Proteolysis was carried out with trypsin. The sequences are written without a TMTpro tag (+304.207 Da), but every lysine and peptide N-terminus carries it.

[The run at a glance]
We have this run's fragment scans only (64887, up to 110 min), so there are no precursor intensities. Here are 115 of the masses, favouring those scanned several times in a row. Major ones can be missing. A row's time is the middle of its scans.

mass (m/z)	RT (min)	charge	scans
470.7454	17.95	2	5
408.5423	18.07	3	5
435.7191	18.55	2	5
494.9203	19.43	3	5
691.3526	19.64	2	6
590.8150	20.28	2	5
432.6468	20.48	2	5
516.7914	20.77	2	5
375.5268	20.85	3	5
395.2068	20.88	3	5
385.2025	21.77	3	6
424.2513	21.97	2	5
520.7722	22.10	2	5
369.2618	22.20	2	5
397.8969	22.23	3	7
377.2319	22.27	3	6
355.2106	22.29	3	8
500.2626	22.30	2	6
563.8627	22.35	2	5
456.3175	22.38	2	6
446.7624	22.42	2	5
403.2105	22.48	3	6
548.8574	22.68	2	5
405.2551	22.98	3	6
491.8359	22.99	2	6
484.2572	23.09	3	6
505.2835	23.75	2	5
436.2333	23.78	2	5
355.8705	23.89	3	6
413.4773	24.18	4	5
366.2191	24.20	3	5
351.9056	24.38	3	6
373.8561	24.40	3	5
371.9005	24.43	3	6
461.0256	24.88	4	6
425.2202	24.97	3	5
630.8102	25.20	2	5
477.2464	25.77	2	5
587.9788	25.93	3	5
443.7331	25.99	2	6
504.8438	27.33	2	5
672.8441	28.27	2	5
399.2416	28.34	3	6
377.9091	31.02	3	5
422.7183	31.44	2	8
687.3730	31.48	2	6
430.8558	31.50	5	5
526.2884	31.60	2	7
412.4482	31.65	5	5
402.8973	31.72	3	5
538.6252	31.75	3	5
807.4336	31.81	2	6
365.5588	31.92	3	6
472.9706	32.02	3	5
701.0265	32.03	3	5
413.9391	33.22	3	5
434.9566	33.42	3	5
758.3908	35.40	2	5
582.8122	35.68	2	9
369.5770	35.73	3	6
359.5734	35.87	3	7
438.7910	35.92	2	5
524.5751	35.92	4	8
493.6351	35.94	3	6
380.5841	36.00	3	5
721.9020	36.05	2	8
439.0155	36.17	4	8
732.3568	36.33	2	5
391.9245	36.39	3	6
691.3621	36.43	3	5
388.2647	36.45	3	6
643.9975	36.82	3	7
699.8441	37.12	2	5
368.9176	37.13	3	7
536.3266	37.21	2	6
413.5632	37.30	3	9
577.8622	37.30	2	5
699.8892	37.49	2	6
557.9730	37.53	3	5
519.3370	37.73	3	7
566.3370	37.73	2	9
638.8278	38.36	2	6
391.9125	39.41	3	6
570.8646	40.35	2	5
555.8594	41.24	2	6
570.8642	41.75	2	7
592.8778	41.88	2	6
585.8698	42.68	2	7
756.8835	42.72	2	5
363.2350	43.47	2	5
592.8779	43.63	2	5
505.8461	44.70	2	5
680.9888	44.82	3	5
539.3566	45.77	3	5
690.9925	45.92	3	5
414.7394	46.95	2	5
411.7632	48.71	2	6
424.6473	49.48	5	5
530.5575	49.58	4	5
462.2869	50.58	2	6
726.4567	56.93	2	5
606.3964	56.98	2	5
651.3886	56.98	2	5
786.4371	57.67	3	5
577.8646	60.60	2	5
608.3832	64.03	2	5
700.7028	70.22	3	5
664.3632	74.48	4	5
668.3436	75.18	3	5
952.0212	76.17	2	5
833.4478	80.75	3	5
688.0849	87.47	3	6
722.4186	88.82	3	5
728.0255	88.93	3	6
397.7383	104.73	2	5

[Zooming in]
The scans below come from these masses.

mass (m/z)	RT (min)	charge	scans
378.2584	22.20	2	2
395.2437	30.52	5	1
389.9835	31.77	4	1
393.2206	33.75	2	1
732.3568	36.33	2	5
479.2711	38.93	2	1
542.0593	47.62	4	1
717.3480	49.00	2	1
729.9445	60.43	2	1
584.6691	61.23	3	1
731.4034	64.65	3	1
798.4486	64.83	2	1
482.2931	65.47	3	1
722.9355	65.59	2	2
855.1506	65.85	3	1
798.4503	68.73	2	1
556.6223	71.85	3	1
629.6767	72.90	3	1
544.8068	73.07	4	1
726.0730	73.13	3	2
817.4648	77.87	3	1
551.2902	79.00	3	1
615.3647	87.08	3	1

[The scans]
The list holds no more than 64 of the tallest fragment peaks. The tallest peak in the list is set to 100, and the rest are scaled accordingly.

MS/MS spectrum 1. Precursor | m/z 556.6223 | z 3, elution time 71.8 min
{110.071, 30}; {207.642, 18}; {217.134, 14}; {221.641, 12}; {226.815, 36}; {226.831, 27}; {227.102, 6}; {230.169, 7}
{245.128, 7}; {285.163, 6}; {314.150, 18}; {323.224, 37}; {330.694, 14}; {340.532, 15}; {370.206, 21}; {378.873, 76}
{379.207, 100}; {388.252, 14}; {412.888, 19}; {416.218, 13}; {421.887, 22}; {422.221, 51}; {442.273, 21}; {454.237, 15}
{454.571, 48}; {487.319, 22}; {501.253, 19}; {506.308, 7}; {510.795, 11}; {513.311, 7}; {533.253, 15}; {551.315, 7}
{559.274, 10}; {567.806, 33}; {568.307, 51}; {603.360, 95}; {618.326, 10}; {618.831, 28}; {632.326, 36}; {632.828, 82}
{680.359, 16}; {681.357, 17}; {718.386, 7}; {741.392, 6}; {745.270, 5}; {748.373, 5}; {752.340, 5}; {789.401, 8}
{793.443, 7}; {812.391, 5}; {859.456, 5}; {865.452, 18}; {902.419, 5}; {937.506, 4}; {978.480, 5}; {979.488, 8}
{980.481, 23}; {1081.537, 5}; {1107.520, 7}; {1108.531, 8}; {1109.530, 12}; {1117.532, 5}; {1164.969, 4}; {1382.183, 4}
What each peak is:
  603.360 y5
  110.071 imm H
  980.481 y8
  487.319 b2-CH4SO
  865.452 y7
  533.253 b6++
  559.274 y9++
  551.315 b2
  506.308 y4
  718.386 y6
  1117.532 y9
Peptide matches:
1. M(ox)VHDFDPFALR: 0.99

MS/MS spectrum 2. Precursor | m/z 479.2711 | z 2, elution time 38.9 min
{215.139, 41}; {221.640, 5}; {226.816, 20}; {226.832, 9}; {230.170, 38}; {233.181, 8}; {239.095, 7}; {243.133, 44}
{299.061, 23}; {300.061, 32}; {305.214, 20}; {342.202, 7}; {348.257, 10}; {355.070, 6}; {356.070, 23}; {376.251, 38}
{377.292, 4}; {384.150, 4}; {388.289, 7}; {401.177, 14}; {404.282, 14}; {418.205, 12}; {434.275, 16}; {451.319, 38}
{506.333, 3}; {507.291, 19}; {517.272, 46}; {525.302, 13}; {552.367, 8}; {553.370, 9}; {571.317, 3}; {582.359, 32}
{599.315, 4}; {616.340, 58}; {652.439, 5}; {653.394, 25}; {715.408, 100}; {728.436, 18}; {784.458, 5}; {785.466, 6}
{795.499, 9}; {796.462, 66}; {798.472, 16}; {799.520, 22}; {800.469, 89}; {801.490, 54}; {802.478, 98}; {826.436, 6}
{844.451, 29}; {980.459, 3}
What each peak is: none made
Peptide matches: no reliable match

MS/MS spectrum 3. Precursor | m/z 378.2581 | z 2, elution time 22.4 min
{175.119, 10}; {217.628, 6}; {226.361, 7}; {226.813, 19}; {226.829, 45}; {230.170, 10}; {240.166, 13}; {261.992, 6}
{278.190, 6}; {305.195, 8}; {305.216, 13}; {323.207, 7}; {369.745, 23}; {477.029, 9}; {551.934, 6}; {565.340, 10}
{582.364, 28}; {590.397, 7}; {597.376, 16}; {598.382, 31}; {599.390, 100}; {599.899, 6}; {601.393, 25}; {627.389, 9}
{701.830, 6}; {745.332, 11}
What each peak is: none made
Peptide matches: not identified

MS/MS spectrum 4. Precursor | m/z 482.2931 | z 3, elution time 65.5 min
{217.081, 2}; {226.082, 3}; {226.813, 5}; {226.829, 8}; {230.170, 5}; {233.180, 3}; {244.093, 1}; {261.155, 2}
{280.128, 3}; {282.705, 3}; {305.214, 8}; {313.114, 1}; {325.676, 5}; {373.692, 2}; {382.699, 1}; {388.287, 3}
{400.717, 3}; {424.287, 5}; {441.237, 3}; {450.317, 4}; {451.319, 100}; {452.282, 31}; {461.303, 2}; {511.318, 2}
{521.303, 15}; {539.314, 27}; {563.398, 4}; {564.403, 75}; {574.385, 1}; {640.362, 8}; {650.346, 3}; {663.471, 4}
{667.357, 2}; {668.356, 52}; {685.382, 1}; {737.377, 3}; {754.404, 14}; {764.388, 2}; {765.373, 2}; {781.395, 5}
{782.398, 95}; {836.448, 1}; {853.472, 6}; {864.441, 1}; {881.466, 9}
What each peak is:
  451.319 y1
  782.398 b4
  564.403 y2
  668.356 b3
  452.282 b1
  539.314 b2
  521.303 b2-H2O
  754.404 a4
  881.466 b5
  640.362 a3
  305.214 tag ion
  853.472 a5
  424.287 a1
  663.471 y3
  650.346 b3-H2O
  226.082 EN-H2O internal
  282.705 y2++
  764.388 b4-H2O
  511.318 a2
  217.081 SE internal
  765.373 b4-NH3
  244.093 EN internal
  864.441 b5-NH3
Peptide matches:
1. FSENVLK: 0.99

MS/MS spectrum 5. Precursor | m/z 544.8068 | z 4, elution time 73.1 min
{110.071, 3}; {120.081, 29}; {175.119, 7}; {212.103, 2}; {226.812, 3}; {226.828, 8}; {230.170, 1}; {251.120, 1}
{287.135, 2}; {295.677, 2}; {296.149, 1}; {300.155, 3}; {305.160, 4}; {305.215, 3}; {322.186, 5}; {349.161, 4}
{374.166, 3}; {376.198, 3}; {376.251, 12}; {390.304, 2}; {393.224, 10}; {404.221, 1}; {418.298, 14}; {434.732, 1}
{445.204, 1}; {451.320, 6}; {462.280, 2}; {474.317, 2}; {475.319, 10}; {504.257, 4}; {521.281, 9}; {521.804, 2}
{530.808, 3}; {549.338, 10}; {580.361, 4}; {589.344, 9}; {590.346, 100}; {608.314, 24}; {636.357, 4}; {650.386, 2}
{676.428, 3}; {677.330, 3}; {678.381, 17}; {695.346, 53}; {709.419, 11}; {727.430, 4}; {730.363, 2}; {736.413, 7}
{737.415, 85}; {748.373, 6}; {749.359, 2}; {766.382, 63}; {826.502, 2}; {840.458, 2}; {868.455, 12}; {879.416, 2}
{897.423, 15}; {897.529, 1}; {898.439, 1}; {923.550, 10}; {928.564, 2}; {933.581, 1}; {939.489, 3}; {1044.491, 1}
What each peak is:
  120.081 imm F
  678.381 b3
  418.298 b1
  709.419 y3-H2O
  923.550 y5
  549.338 b2
  451.320 y1
  636.357 y8++
  727.430 y3
  580.361 y2
  349.161 PNH internal
  110.071 imm H
  530.808 y6++
  305.215 tag ion
  650.386 a3
  390.304 a1
  521.804 y6-H2O++
  462.280 y5++
  826.502 y4
Peptide matches:
1. IMEINPNHPVFEK: 0.99
Likely interfering peptide: AVDFMASSQAFR (3+), giving y1 175.119, y2 322.186, y3 393.224, b2 475.319, y4 521.281, b3 590.346, y5 608.314, y6 695.346, b4 737.415, y7 766.382, b5 868.455, y8 897.423, b6 939.489, y9 1044.491

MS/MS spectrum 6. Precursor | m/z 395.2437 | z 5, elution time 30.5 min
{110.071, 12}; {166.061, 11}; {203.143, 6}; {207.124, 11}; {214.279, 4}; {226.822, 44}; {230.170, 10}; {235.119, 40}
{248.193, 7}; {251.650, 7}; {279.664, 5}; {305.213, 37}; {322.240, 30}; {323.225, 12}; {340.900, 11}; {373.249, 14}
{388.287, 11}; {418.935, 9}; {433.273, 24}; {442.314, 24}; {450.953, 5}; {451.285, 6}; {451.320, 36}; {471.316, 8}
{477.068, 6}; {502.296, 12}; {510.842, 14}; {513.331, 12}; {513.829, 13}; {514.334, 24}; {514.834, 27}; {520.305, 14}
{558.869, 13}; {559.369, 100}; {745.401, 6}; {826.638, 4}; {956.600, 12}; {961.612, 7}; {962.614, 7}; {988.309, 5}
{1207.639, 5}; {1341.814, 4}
What each peak is:
  559.369 y4++
  235.119 PH internal
  305.213 tag ion
  451.320 y1
  442.314 y2++
  433.273 b1
  510.842 y3++
  520.305 b2
  373.249 y4+++
  502.296 b2-H2O
  110.071 imm H
  207.124 PH-CO internal
  340.900 y3+++
  418.935 y5+++
  451.285 y6+++
Peptide matches:
1. QSTPHPHKK: 0.99

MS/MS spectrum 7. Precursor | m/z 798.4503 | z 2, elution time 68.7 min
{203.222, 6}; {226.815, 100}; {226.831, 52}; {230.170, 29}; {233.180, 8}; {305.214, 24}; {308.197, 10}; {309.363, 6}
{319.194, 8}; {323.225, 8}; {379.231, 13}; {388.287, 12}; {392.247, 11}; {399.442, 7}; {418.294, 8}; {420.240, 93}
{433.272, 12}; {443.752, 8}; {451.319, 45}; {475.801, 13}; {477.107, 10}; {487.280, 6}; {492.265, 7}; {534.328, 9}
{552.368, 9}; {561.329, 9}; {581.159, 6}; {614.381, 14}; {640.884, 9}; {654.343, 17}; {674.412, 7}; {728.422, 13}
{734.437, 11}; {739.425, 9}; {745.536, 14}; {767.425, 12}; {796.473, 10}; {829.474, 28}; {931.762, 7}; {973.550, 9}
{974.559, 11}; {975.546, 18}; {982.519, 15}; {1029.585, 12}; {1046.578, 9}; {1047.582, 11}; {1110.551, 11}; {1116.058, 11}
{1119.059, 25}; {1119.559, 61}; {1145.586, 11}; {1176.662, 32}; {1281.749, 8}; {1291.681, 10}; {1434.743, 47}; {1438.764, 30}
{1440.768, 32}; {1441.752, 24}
What each peak is:
  420.240 b1
  451.319 y1
  1176.662 y7
  829.474 y4
  305.214 tag ion
  654.343 b3
  982.519 b6
  614.381 y2
  728.422 y3
  767.425 b4
  1029.585 y6
  1145.586 b7
  392.247 a1
  739.425 a4
Peptide matches:
1. N(deam)FSITNYK: 0.99

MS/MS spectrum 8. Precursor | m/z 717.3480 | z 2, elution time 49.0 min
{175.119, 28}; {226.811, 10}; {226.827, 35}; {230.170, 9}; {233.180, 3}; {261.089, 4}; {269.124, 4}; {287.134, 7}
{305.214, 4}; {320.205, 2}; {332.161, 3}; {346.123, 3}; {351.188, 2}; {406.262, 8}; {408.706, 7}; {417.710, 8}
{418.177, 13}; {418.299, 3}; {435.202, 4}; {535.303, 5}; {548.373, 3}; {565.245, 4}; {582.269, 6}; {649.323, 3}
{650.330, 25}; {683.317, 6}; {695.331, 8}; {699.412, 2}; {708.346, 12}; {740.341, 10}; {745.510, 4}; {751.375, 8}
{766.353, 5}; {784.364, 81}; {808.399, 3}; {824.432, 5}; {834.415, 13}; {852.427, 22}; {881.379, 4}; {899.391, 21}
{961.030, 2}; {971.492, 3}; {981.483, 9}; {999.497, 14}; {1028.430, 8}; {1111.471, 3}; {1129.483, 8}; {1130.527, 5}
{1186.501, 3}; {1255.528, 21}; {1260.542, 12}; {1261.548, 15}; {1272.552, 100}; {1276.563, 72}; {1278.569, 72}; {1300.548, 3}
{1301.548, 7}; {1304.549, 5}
What each peak is:
  784.364 y6
  175.119 y1
  650.330 b3
  852.427 b5
  899.391 y7
  999.497 b6
  418.177 y3-NH3
  834.415 b5-H2O
  708.346 parent-H2O++
  981.483 b6-H2O
  751.375 b4
  1028.430 y8
  406.262 b1
  287.134 y2-NH3
  582.269 y4
  683.317 y5
  535.303 b2
  766.353 y6-H2O
  824.432 a5
  1130.527 b7
  305.214 tag ion
  881.379 y7-H2O
  565.245 y4-NH3
  435.202 y3
  971.492 a6
  346.123 EDT internal
Peptide matches:
1. TEDTTFMER: 0.99

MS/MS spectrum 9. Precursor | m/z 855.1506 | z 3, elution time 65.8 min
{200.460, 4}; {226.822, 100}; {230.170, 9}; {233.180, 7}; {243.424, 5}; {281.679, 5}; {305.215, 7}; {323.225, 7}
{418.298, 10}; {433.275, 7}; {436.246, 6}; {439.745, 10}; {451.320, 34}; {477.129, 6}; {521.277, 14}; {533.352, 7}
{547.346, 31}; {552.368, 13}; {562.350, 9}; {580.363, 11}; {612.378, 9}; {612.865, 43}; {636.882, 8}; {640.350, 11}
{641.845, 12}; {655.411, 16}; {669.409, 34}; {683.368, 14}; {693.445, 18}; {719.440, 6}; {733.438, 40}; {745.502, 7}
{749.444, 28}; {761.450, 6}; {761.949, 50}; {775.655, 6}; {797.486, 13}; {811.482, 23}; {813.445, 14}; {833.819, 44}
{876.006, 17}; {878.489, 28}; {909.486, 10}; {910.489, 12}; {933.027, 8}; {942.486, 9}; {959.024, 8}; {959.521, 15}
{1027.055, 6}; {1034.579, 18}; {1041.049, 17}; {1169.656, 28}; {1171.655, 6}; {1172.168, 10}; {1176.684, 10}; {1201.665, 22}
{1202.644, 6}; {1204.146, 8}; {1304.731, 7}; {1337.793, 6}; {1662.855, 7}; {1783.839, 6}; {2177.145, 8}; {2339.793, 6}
What each peak is:
  761.949 b8++
  833.819 parent-CH4SO+++
  612.865 b5++
  733.438 b7++
  451.320 y1
  669.409 b6++
  547.346 b4++
  749.444 y5-CH4SO
  878.489 y6-CH4SO
  811.482 b9++
  1034.579 y8-CH4SO
  876.006 b10++
  521.277 y7++
  813.445 y5
  552.368 y2
  418.298 b1
  942.486 y6
  933.027 b12++
  305.215 tag ion
Peptide matches:
1. IKNEMLQGVEGGM(ox)TK: 0.99

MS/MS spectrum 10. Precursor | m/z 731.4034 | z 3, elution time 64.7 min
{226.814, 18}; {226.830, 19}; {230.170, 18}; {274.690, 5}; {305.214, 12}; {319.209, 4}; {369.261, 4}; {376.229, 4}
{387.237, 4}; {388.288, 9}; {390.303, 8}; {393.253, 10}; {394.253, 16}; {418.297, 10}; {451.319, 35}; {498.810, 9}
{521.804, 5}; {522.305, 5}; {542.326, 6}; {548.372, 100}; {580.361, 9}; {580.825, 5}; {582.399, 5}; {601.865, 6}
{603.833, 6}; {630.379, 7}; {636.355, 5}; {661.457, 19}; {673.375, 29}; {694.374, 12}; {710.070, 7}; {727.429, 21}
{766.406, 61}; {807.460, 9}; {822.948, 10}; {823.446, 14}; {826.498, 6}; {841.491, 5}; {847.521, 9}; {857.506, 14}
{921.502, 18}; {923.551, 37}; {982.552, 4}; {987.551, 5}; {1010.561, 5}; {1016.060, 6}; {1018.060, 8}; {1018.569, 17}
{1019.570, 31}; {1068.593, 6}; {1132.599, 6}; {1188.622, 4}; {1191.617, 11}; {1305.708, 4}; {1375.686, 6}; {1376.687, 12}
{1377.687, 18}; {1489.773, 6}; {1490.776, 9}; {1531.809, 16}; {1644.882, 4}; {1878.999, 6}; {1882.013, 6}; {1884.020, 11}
Compared with scan 5, this peptide measures about 15.99 Da heavier. Shared peaks include that scan's b1, y1, y2, y3, y4, y5 and y8++. Shifted by that mass: scan 5's b3 to 694.374.
What each peak is:
  923.551 y5
  451.319 y1
  727.429 y3
  921.502 b5
  857.506 b5-CH4SO
  305.214 tag ion
  694.374 b3
  418.297 b1
  580.361 y2
  807.460 b4
  390.303 a1
  630.379 b3-CH4SO
  710.070 parent-CH4SO+++
  1132.599 b7
  826.498 y4
  1068.593 b7-CH4SO
  522.305 y6-H2O++ 13C
  521.804 y6-H2O++
  636.355 y8++
Peptide matches:
1. IM(ox)EINPNHPVFEK: 0.99

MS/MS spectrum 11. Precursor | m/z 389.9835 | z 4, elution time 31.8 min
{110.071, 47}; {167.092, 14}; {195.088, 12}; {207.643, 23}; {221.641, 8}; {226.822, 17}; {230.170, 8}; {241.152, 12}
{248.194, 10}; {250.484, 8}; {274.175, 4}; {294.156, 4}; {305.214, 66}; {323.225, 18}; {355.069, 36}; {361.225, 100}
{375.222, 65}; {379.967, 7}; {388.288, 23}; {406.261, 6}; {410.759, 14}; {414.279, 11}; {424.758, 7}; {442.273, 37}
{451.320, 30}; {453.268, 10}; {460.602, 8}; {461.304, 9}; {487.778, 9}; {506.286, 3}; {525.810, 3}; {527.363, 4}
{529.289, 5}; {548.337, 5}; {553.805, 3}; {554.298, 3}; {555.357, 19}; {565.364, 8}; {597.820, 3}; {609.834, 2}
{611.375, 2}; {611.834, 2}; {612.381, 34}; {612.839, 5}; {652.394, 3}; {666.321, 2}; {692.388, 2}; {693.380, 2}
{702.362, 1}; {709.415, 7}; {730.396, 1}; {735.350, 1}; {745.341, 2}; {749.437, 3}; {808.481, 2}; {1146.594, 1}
What each peak is:
  305.214 tag ion
  375.222 b4++
  110.071 imm H
  442.273 b1
  612.381 b3
  451.320 y1
  555.357 b2
  167.092 GH-CO internal
  195.088 GH internal
  414.279 a1
  453.268 b6++
  487.778 b7-H2O++
  565.364 y2
  221.641 b1++
  250.484 b4+++
  424.758 b5++
  709.415 y4
  548.337 y2-NH3
  527.363 a2
  294.156 GHV internal
  652.394 y3
  749.437 b4
  553.805 b8++
  692.388 y4-NH3
  808.481 y5
Peptide matches:
1. HIGHVGSNK: 0.99

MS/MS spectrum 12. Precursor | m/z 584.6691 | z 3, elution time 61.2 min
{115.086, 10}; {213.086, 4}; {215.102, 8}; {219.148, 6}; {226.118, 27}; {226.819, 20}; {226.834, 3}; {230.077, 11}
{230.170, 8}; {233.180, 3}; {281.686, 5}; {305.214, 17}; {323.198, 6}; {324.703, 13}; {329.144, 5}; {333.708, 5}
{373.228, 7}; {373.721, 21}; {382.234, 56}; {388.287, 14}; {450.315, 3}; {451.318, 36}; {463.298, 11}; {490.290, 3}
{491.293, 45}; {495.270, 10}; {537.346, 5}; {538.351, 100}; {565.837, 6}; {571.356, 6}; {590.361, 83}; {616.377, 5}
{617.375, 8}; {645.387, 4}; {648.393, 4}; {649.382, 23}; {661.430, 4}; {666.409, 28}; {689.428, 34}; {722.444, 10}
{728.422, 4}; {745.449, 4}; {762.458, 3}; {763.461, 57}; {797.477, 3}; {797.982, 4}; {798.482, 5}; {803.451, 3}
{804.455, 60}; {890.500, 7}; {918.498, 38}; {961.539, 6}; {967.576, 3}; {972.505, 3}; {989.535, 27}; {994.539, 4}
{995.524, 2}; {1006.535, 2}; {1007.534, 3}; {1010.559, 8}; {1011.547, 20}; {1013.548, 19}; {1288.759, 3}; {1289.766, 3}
What each peak is:
  538.351 y2
  590.361 b2
  804.455 b4
  763.461 y4
  382.234 y4++
  491.293 b1
  918.498 b5
  451.318 y1
  689.428 b3
  666.409 y3
  226.118 PQ internal
  989.535 b6
  649.382 y3-NH3
  373.721 y4-NH3++
  305.214 tag ion
  324.703 y3-H2O++
  230.077 DN internal
  463.298 a1
  215.102 VD internal
  890.500 a5
  373.228 y4-H2O++
  961.539 a6
  329.144 VDN internal
  333.708 y3++
  648.393 y3-H2O
  661.430 a3
  745.449 y4-H2O
  972.505 b6-NH3
Peptide matches:
1. WVVDNAPQSK: 0.99

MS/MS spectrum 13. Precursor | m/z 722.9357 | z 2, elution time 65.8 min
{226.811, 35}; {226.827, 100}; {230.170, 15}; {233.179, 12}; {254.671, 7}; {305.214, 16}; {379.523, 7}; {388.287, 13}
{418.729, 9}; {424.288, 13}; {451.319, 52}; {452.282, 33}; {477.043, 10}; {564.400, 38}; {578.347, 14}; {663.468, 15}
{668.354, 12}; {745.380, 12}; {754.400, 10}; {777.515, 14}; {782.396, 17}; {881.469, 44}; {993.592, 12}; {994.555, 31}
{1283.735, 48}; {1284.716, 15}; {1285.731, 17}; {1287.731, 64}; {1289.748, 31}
Same neutral mass as scan 4, in a different charge state and at about the same time. The peaks in common include that scan's b1, b3, b4, b5, y1, y2 and y3.
What each peak is:
  451.319 y1
  881.469 b5
  564.400 y2
  452.282 b1
  994.555 b6
  782.396 b4
  305.214 tag ion
  663.468 y3
  777.515 y4
  424.288 a1
  993.592 y6
  668.354 b3
  754.400 a4
Peptide matches:
1. FSENVLK: 0.99

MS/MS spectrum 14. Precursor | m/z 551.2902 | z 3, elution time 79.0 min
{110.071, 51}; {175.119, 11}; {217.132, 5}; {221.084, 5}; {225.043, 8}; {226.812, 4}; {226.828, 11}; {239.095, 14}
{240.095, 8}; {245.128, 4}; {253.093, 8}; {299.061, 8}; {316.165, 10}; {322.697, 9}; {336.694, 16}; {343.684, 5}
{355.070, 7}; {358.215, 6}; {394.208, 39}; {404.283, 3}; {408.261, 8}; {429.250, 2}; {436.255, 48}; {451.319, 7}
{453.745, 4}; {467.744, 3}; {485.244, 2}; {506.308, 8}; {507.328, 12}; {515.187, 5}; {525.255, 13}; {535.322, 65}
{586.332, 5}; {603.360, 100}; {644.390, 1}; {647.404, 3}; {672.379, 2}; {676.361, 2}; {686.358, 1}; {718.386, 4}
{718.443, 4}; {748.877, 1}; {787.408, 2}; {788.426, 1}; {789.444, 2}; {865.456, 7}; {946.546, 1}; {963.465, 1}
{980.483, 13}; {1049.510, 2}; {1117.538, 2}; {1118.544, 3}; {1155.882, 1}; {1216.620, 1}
Compared with scan 1, this peptide measures about 16.00 Da lighter. Shared peaks include that scan's y4, y5, y6, y7, y8 and y9. Moved by the same mass, divided by the ion's charge: that scan's b2 to 535.322, b6++ to 525.255.
What each peak is:
  603.360 y5
  535.322 b2
  110.071 imm H
  436.255 b1
  394.208 b4++
  336.694 b3++
  525.255 b6++
  980.483 y8
  507.328 a2
  175.119 y1
  316.165 PFA internal
  506.308 y4
  253.093 HD internal
  408.261 a1
  865.456 y7
  586.332 y5-NH3
  217.132 PF-CO internal
  515.187 HDFD internal
  245.128 PF internal
  718.386 y6
  467.744 b5++
  1118.544 y9 13C
  1117.538 y9
  1049.510 b6
  429.250 PFAL internal
  787.408 b4
  672.379 b3
  1216.620 y10
  644.390 a3
  963.465 y8-NH3
Peptide matches:
1. MVHDFDPFALR: 0.99

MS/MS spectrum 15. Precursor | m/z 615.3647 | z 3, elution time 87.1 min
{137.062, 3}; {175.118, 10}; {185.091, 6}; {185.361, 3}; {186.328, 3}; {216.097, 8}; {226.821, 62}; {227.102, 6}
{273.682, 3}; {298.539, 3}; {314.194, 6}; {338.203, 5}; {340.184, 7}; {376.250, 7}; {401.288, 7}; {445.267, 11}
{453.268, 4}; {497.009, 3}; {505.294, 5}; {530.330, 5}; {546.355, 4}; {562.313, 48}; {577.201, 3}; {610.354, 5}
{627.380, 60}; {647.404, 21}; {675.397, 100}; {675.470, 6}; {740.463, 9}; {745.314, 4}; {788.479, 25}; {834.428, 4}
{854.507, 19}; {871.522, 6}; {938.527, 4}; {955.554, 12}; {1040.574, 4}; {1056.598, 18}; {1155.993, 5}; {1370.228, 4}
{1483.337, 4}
What each peak is:
  675.397 b4
  627.380 y5
  562.313 b3
  788.479 b5
  647.404 a4
  854.507 y7
  1056.598 y9
  955.554 y8
  175.118 y1
  740.463 y6
  216.097 TN internal
  376.250 b1
  340.184 LPE internal
  401.288 y3
  871.522 b6-H2O
  314.194 y5++
  227.102 PE internal
  505.294 b2
  610.354 y5-NH3
  530.330 y4
  938.527 y8-NH3
  453.268 LPEL internal
Peptide matches:
1. AEGLITTNLPELLR: 0.99

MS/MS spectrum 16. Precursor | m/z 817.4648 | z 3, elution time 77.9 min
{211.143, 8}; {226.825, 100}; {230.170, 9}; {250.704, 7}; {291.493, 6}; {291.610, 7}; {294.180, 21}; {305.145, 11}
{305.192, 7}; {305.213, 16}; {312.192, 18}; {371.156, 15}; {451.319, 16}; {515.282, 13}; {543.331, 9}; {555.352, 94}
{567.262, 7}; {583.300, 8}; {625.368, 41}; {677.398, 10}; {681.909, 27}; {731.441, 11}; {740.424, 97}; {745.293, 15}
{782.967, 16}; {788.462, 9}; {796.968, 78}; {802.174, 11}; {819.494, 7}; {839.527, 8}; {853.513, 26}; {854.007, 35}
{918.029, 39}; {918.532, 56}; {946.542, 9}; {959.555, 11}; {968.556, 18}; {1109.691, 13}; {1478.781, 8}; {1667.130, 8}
What each peak is:
  740.424 b9++
  555.352 b5++
  796.968 b10++
  918.532 b12++ 13C
  918.029 b12++
  853.513 b11++
  294.180 TPI-H2O internal
  968.556 b13++
  312.192 TPI internal
  305.213 tag ion
  371.156 PSGE internal
  515.282 y5
  1109.691 b5
  959.555 b13-H2O++
  305.145 y3
  677.398 b4
  788.462 b10-NH3++
  211.143 PI internal
Peptide matches:
1. GLMAKPSGEIIETPITAN: 0.90

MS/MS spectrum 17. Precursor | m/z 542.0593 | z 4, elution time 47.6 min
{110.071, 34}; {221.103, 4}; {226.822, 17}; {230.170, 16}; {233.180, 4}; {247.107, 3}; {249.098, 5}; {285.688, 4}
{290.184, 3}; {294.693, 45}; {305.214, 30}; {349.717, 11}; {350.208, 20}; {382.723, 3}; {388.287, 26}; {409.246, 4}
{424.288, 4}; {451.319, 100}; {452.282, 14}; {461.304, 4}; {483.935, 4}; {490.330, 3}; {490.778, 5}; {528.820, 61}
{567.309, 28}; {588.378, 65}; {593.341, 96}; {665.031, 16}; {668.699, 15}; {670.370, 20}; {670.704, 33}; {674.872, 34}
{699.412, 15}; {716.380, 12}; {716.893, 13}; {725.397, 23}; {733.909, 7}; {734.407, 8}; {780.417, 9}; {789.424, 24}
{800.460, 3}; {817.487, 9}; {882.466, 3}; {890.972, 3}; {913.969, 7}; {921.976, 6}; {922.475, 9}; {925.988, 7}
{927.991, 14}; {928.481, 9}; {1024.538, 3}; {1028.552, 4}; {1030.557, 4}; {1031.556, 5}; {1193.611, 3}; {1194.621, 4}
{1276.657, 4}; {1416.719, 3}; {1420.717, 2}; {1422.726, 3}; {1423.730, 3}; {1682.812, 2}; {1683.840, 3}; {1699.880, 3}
What each peak is:
  451.319 y1
  593.341 b5++
  588.378 y2
  528.820 b4++
  294.693 y2++
  110.071 imm H
  674.872 b6++
  305.214 tag ion
  567.309 b2
  789.424 b8++
  725.397 b7++
  350.208 y3-NH3++
  699.412 y3-NH3
  452.282 b1
  817.487 y4
  780.417 b8-H2O++
  490.778 y5++
  409.246 y4++
  424.288 a1
  800.460 y4-NH3
  490.330 GK internal
Peptide matches:
1. FDGKEYTQHK: 0.99

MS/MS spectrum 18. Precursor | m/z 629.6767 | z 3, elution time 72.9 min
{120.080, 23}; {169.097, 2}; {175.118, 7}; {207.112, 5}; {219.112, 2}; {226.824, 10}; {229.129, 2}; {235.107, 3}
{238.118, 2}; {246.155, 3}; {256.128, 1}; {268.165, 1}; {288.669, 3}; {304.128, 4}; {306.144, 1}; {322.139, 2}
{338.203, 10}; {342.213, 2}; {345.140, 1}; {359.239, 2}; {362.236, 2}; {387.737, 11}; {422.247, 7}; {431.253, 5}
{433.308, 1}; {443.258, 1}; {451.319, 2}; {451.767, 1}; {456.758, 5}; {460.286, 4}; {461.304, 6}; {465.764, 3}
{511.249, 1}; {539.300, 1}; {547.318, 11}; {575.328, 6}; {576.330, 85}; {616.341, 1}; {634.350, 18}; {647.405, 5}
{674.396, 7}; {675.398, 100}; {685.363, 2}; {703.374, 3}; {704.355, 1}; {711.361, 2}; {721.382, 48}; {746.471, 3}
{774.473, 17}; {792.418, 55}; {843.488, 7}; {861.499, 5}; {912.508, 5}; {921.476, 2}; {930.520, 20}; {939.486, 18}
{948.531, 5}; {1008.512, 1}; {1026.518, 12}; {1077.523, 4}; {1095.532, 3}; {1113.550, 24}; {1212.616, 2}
What each peak is:
  675.398 b4
  576.330 b3
  792.418 y8
  721.382 y7
  1113.550 y11
  120.080 imm F
  930.520 b7-H2O
  939.486 y9
  634.350 y6
  774.473 b5
  1026.518 y10
  547.318 y5
  843.488 b6-H2O
  175.118 y1
  461.304 b2
  647.405 a4
  948.531 b7
  861.499 b6
  207.112 SF-CO internal
  460.286 y4
  304.128 SSF-H2O internal
  246.155 y2
  1095.532 y11-H2O
  703.374 y7-H2O
  235.107 SF internal
  746.471 a5
  359.239 y3
  362.236 b1
  342.213 y3-NH3
  219.112 FA internal
  229.129 y2-NH3
  1212.616 y12
  921.476 y9-H2O
  322.139 SSF internal
  1008.512 y10-H2O
  306.144 SFA internal
  616.341 y6-H2O
  433.308 a2
  704.355 y7-NH3
  443.258 y4-NH3
Peptide matches:
1. GVDVVSSFASSSTLAR: 0.99

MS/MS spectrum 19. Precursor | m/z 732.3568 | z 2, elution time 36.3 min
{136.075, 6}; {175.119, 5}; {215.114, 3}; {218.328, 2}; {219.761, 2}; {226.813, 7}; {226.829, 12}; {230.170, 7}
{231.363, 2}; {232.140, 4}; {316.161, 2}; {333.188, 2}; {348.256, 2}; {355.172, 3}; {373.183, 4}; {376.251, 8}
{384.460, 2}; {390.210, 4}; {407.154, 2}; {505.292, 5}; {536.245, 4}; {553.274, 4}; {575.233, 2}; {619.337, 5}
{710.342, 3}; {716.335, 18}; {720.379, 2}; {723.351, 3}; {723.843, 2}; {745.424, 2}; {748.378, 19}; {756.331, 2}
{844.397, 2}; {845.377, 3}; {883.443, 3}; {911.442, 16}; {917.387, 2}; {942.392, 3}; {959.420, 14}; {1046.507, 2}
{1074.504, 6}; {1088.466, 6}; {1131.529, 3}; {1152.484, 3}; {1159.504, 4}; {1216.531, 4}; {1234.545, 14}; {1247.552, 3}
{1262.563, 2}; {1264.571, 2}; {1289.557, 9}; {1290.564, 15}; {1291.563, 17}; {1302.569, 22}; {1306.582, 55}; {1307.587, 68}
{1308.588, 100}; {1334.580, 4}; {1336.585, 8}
What each peak is:
  748.378 b4
  716.335 y6
  911.442 b5
  959.420 y8
  376.251 b1
  1088.466 y9
  1074.504 b6
  136.075 imm Y
  619.337 b3
  505.292 b2
  175.119 y1
  232.140 y2
  536.245 y5-NH3
  373.183 y4-NH3
  553.274 y5
  390.210 y4
  1131.529 b7
  883.443 a5
  845.377 y7
  723.351 parent-H2O++
  215.114 y2-NH3
  942.392 y8-NH3
  348.256 a1
  407.154 NQ(deam)Y internal
  720.379 a4
  316.161 y3-NH3
  723.843 parent-NH3++
  333.188 y3
  1046.507 a6
Peptide matches:
1. AENQ(deam)YYGTGR: 0.99

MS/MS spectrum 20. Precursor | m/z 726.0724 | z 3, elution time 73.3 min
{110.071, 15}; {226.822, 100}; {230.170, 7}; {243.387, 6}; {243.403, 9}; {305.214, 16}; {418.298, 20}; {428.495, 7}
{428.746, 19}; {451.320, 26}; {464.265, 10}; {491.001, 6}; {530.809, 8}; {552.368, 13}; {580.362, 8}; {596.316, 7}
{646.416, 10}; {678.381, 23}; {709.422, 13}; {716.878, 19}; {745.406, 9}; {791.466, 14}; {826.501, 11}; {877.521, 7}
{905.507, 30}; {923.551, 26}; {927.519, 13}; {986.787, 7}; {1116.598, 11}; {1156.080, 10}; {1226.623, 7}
Same neutral mass as scan 5, in a different charge state and at about the same time. Shared peaks include scan 5's b1, b3, y1, y2, y4, y5 and y6++.
What each peak is:
  905.507 b5
  451.320 y1
  923.551 y5
  678.381 b3
  418.298 b1
  716.878 b10-NH3++
  305.214 tag ion
  110.071 imm H
  791.466 b4
  709.422 y3-H2O
  826.501 y4
  1116.598 b7
  580.362 y2
  530.809 y6++
Peptide matches:
1. IMEINPNHPVFEK: 0.99

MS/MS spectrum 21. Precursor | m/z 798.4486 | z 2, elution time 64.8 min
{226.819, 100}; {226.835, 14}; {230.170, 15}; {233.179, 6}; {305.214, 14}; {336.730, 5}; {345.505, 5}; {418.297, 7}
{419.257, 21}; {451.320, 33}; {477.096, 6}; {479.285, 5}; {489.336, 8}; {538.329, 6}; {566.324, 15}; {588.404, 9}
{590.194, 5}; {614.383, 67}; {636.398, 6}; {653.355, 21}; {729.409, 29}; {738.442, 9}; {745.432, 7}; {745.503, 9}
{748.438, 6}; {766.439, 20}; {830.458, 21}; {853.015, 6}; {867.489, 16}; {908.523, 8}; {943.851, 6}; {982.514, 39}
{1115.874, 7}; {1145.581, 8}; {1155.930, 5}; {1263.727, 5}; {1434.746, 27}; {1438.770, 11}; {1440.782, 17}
Same precursor as scan 7, but 4 min earlier. A modification may sit on another residue here, which would move the fragments between the two sites. The peaks in common include that scan's b6, b7, y1 and y2.
What each peak is:
  614.383 y2
  982.514 b6
  451.320 y1
  729.409 y3
  653.355 b3
  830.458 y4
  419.257 b1
  766.439 b4
  867.489 b5
  566.324 b2
  305.214 tag ion
  738.442 a4
  1145.581 b7
  538.329 a2
Peptide matches:
1. NFSITN(deam)YK: 0.99

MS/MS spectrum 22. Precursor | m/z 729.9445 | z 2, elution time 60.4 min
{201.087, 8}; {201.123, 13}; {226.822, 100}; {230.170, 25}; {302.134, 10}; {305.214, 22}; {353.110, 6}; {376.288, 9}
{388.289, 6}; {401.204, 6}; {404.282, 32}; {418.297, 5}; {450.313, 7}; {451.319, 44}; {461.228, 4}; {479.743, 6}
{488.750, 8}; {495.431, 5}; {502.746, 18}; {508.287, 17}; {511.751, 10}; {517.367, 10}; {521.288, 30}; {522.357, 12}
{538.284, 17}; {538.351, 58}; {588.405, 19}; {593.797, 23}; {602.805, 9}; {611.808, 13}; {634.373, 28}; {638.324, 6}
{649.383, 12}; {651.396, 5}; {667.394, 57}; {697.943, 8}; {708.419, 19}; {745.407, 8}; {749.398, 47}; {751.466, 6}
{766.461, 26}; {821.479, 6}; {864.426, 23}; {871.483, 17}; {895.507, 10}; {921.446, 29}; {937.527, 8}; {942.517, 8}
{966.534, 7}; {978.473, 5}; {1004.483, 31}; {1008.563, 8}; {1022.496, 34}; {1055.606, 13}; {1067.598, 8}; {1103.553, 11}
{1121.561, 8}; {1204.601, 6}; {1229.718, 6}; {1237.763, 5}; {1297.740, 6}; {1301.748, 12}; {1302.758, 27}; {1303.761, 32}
What each peak is:
  451.319 y1
  404.282 b1
  634.373 y3-NH3
  305.214 tag ion
  708.419 y4
  588.405 b3
  871.483 y5
  1055.606 y7
  522.357 y2
  517.367 b2
  376.288 a1
  1008.563 b7
  942.517 y6
  937.527 b6
  751.466 b4
  651.396 y3
Peptide matches:
1. VLAYGEAK: 0.99

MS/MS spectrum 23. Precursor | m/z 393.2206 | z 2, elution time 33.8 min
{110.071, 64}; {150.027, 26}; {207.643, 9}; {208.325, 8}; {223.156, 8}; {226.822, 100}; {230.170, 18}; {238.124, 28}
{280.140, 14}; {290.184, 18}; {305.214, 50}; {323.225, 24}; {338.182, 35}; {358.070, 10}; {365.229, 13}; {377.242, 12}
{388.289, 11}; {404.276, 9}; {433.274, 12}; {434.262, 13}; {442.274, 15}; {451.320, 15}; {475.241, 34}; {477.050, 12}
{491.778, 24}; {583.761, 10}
What each peak is: none made
Peptide matches: unidentified

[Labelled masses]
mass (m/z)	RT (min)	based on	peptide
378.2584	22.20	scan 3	unknown
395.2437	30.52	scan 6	QSTPHPHKK
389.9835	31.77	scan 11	HIGHVGSNK
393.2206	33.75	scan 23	unknown
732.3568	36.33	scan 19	AENQ(deam)YYGTGR
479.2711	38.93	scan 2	unknown
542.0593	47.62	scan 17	FDGKEYTQHK
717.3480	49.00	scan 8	TEDTTFMER
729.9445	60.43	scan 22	VLAYGEAK
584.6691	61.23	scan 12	WVVDNAPQSK
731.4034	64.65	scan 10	IM(ox)EINPNHPVFEK
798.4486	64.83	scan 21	NFSITN(deam)YK
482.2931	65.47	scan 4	FSENVLK
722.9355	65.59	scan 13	FSENVLK
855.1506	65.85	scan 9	IKNEMLQGVEGGM(ox)TK
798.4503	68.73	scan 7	N(deam)FSITNYK
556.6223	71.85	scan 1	M(ox)VHDFDPFALR
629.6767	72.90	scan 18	GVDVVSSFASSSTLAR
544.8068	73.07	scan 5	IMEINPNHPVFEK
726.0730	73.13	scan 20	IMEINPNHPVFEK
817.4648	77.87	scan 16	GLMAKPSGEIIETPITAN
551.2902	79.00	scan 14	MVHDFDPFALR
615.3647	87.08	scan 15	AEGLITTNLPELLR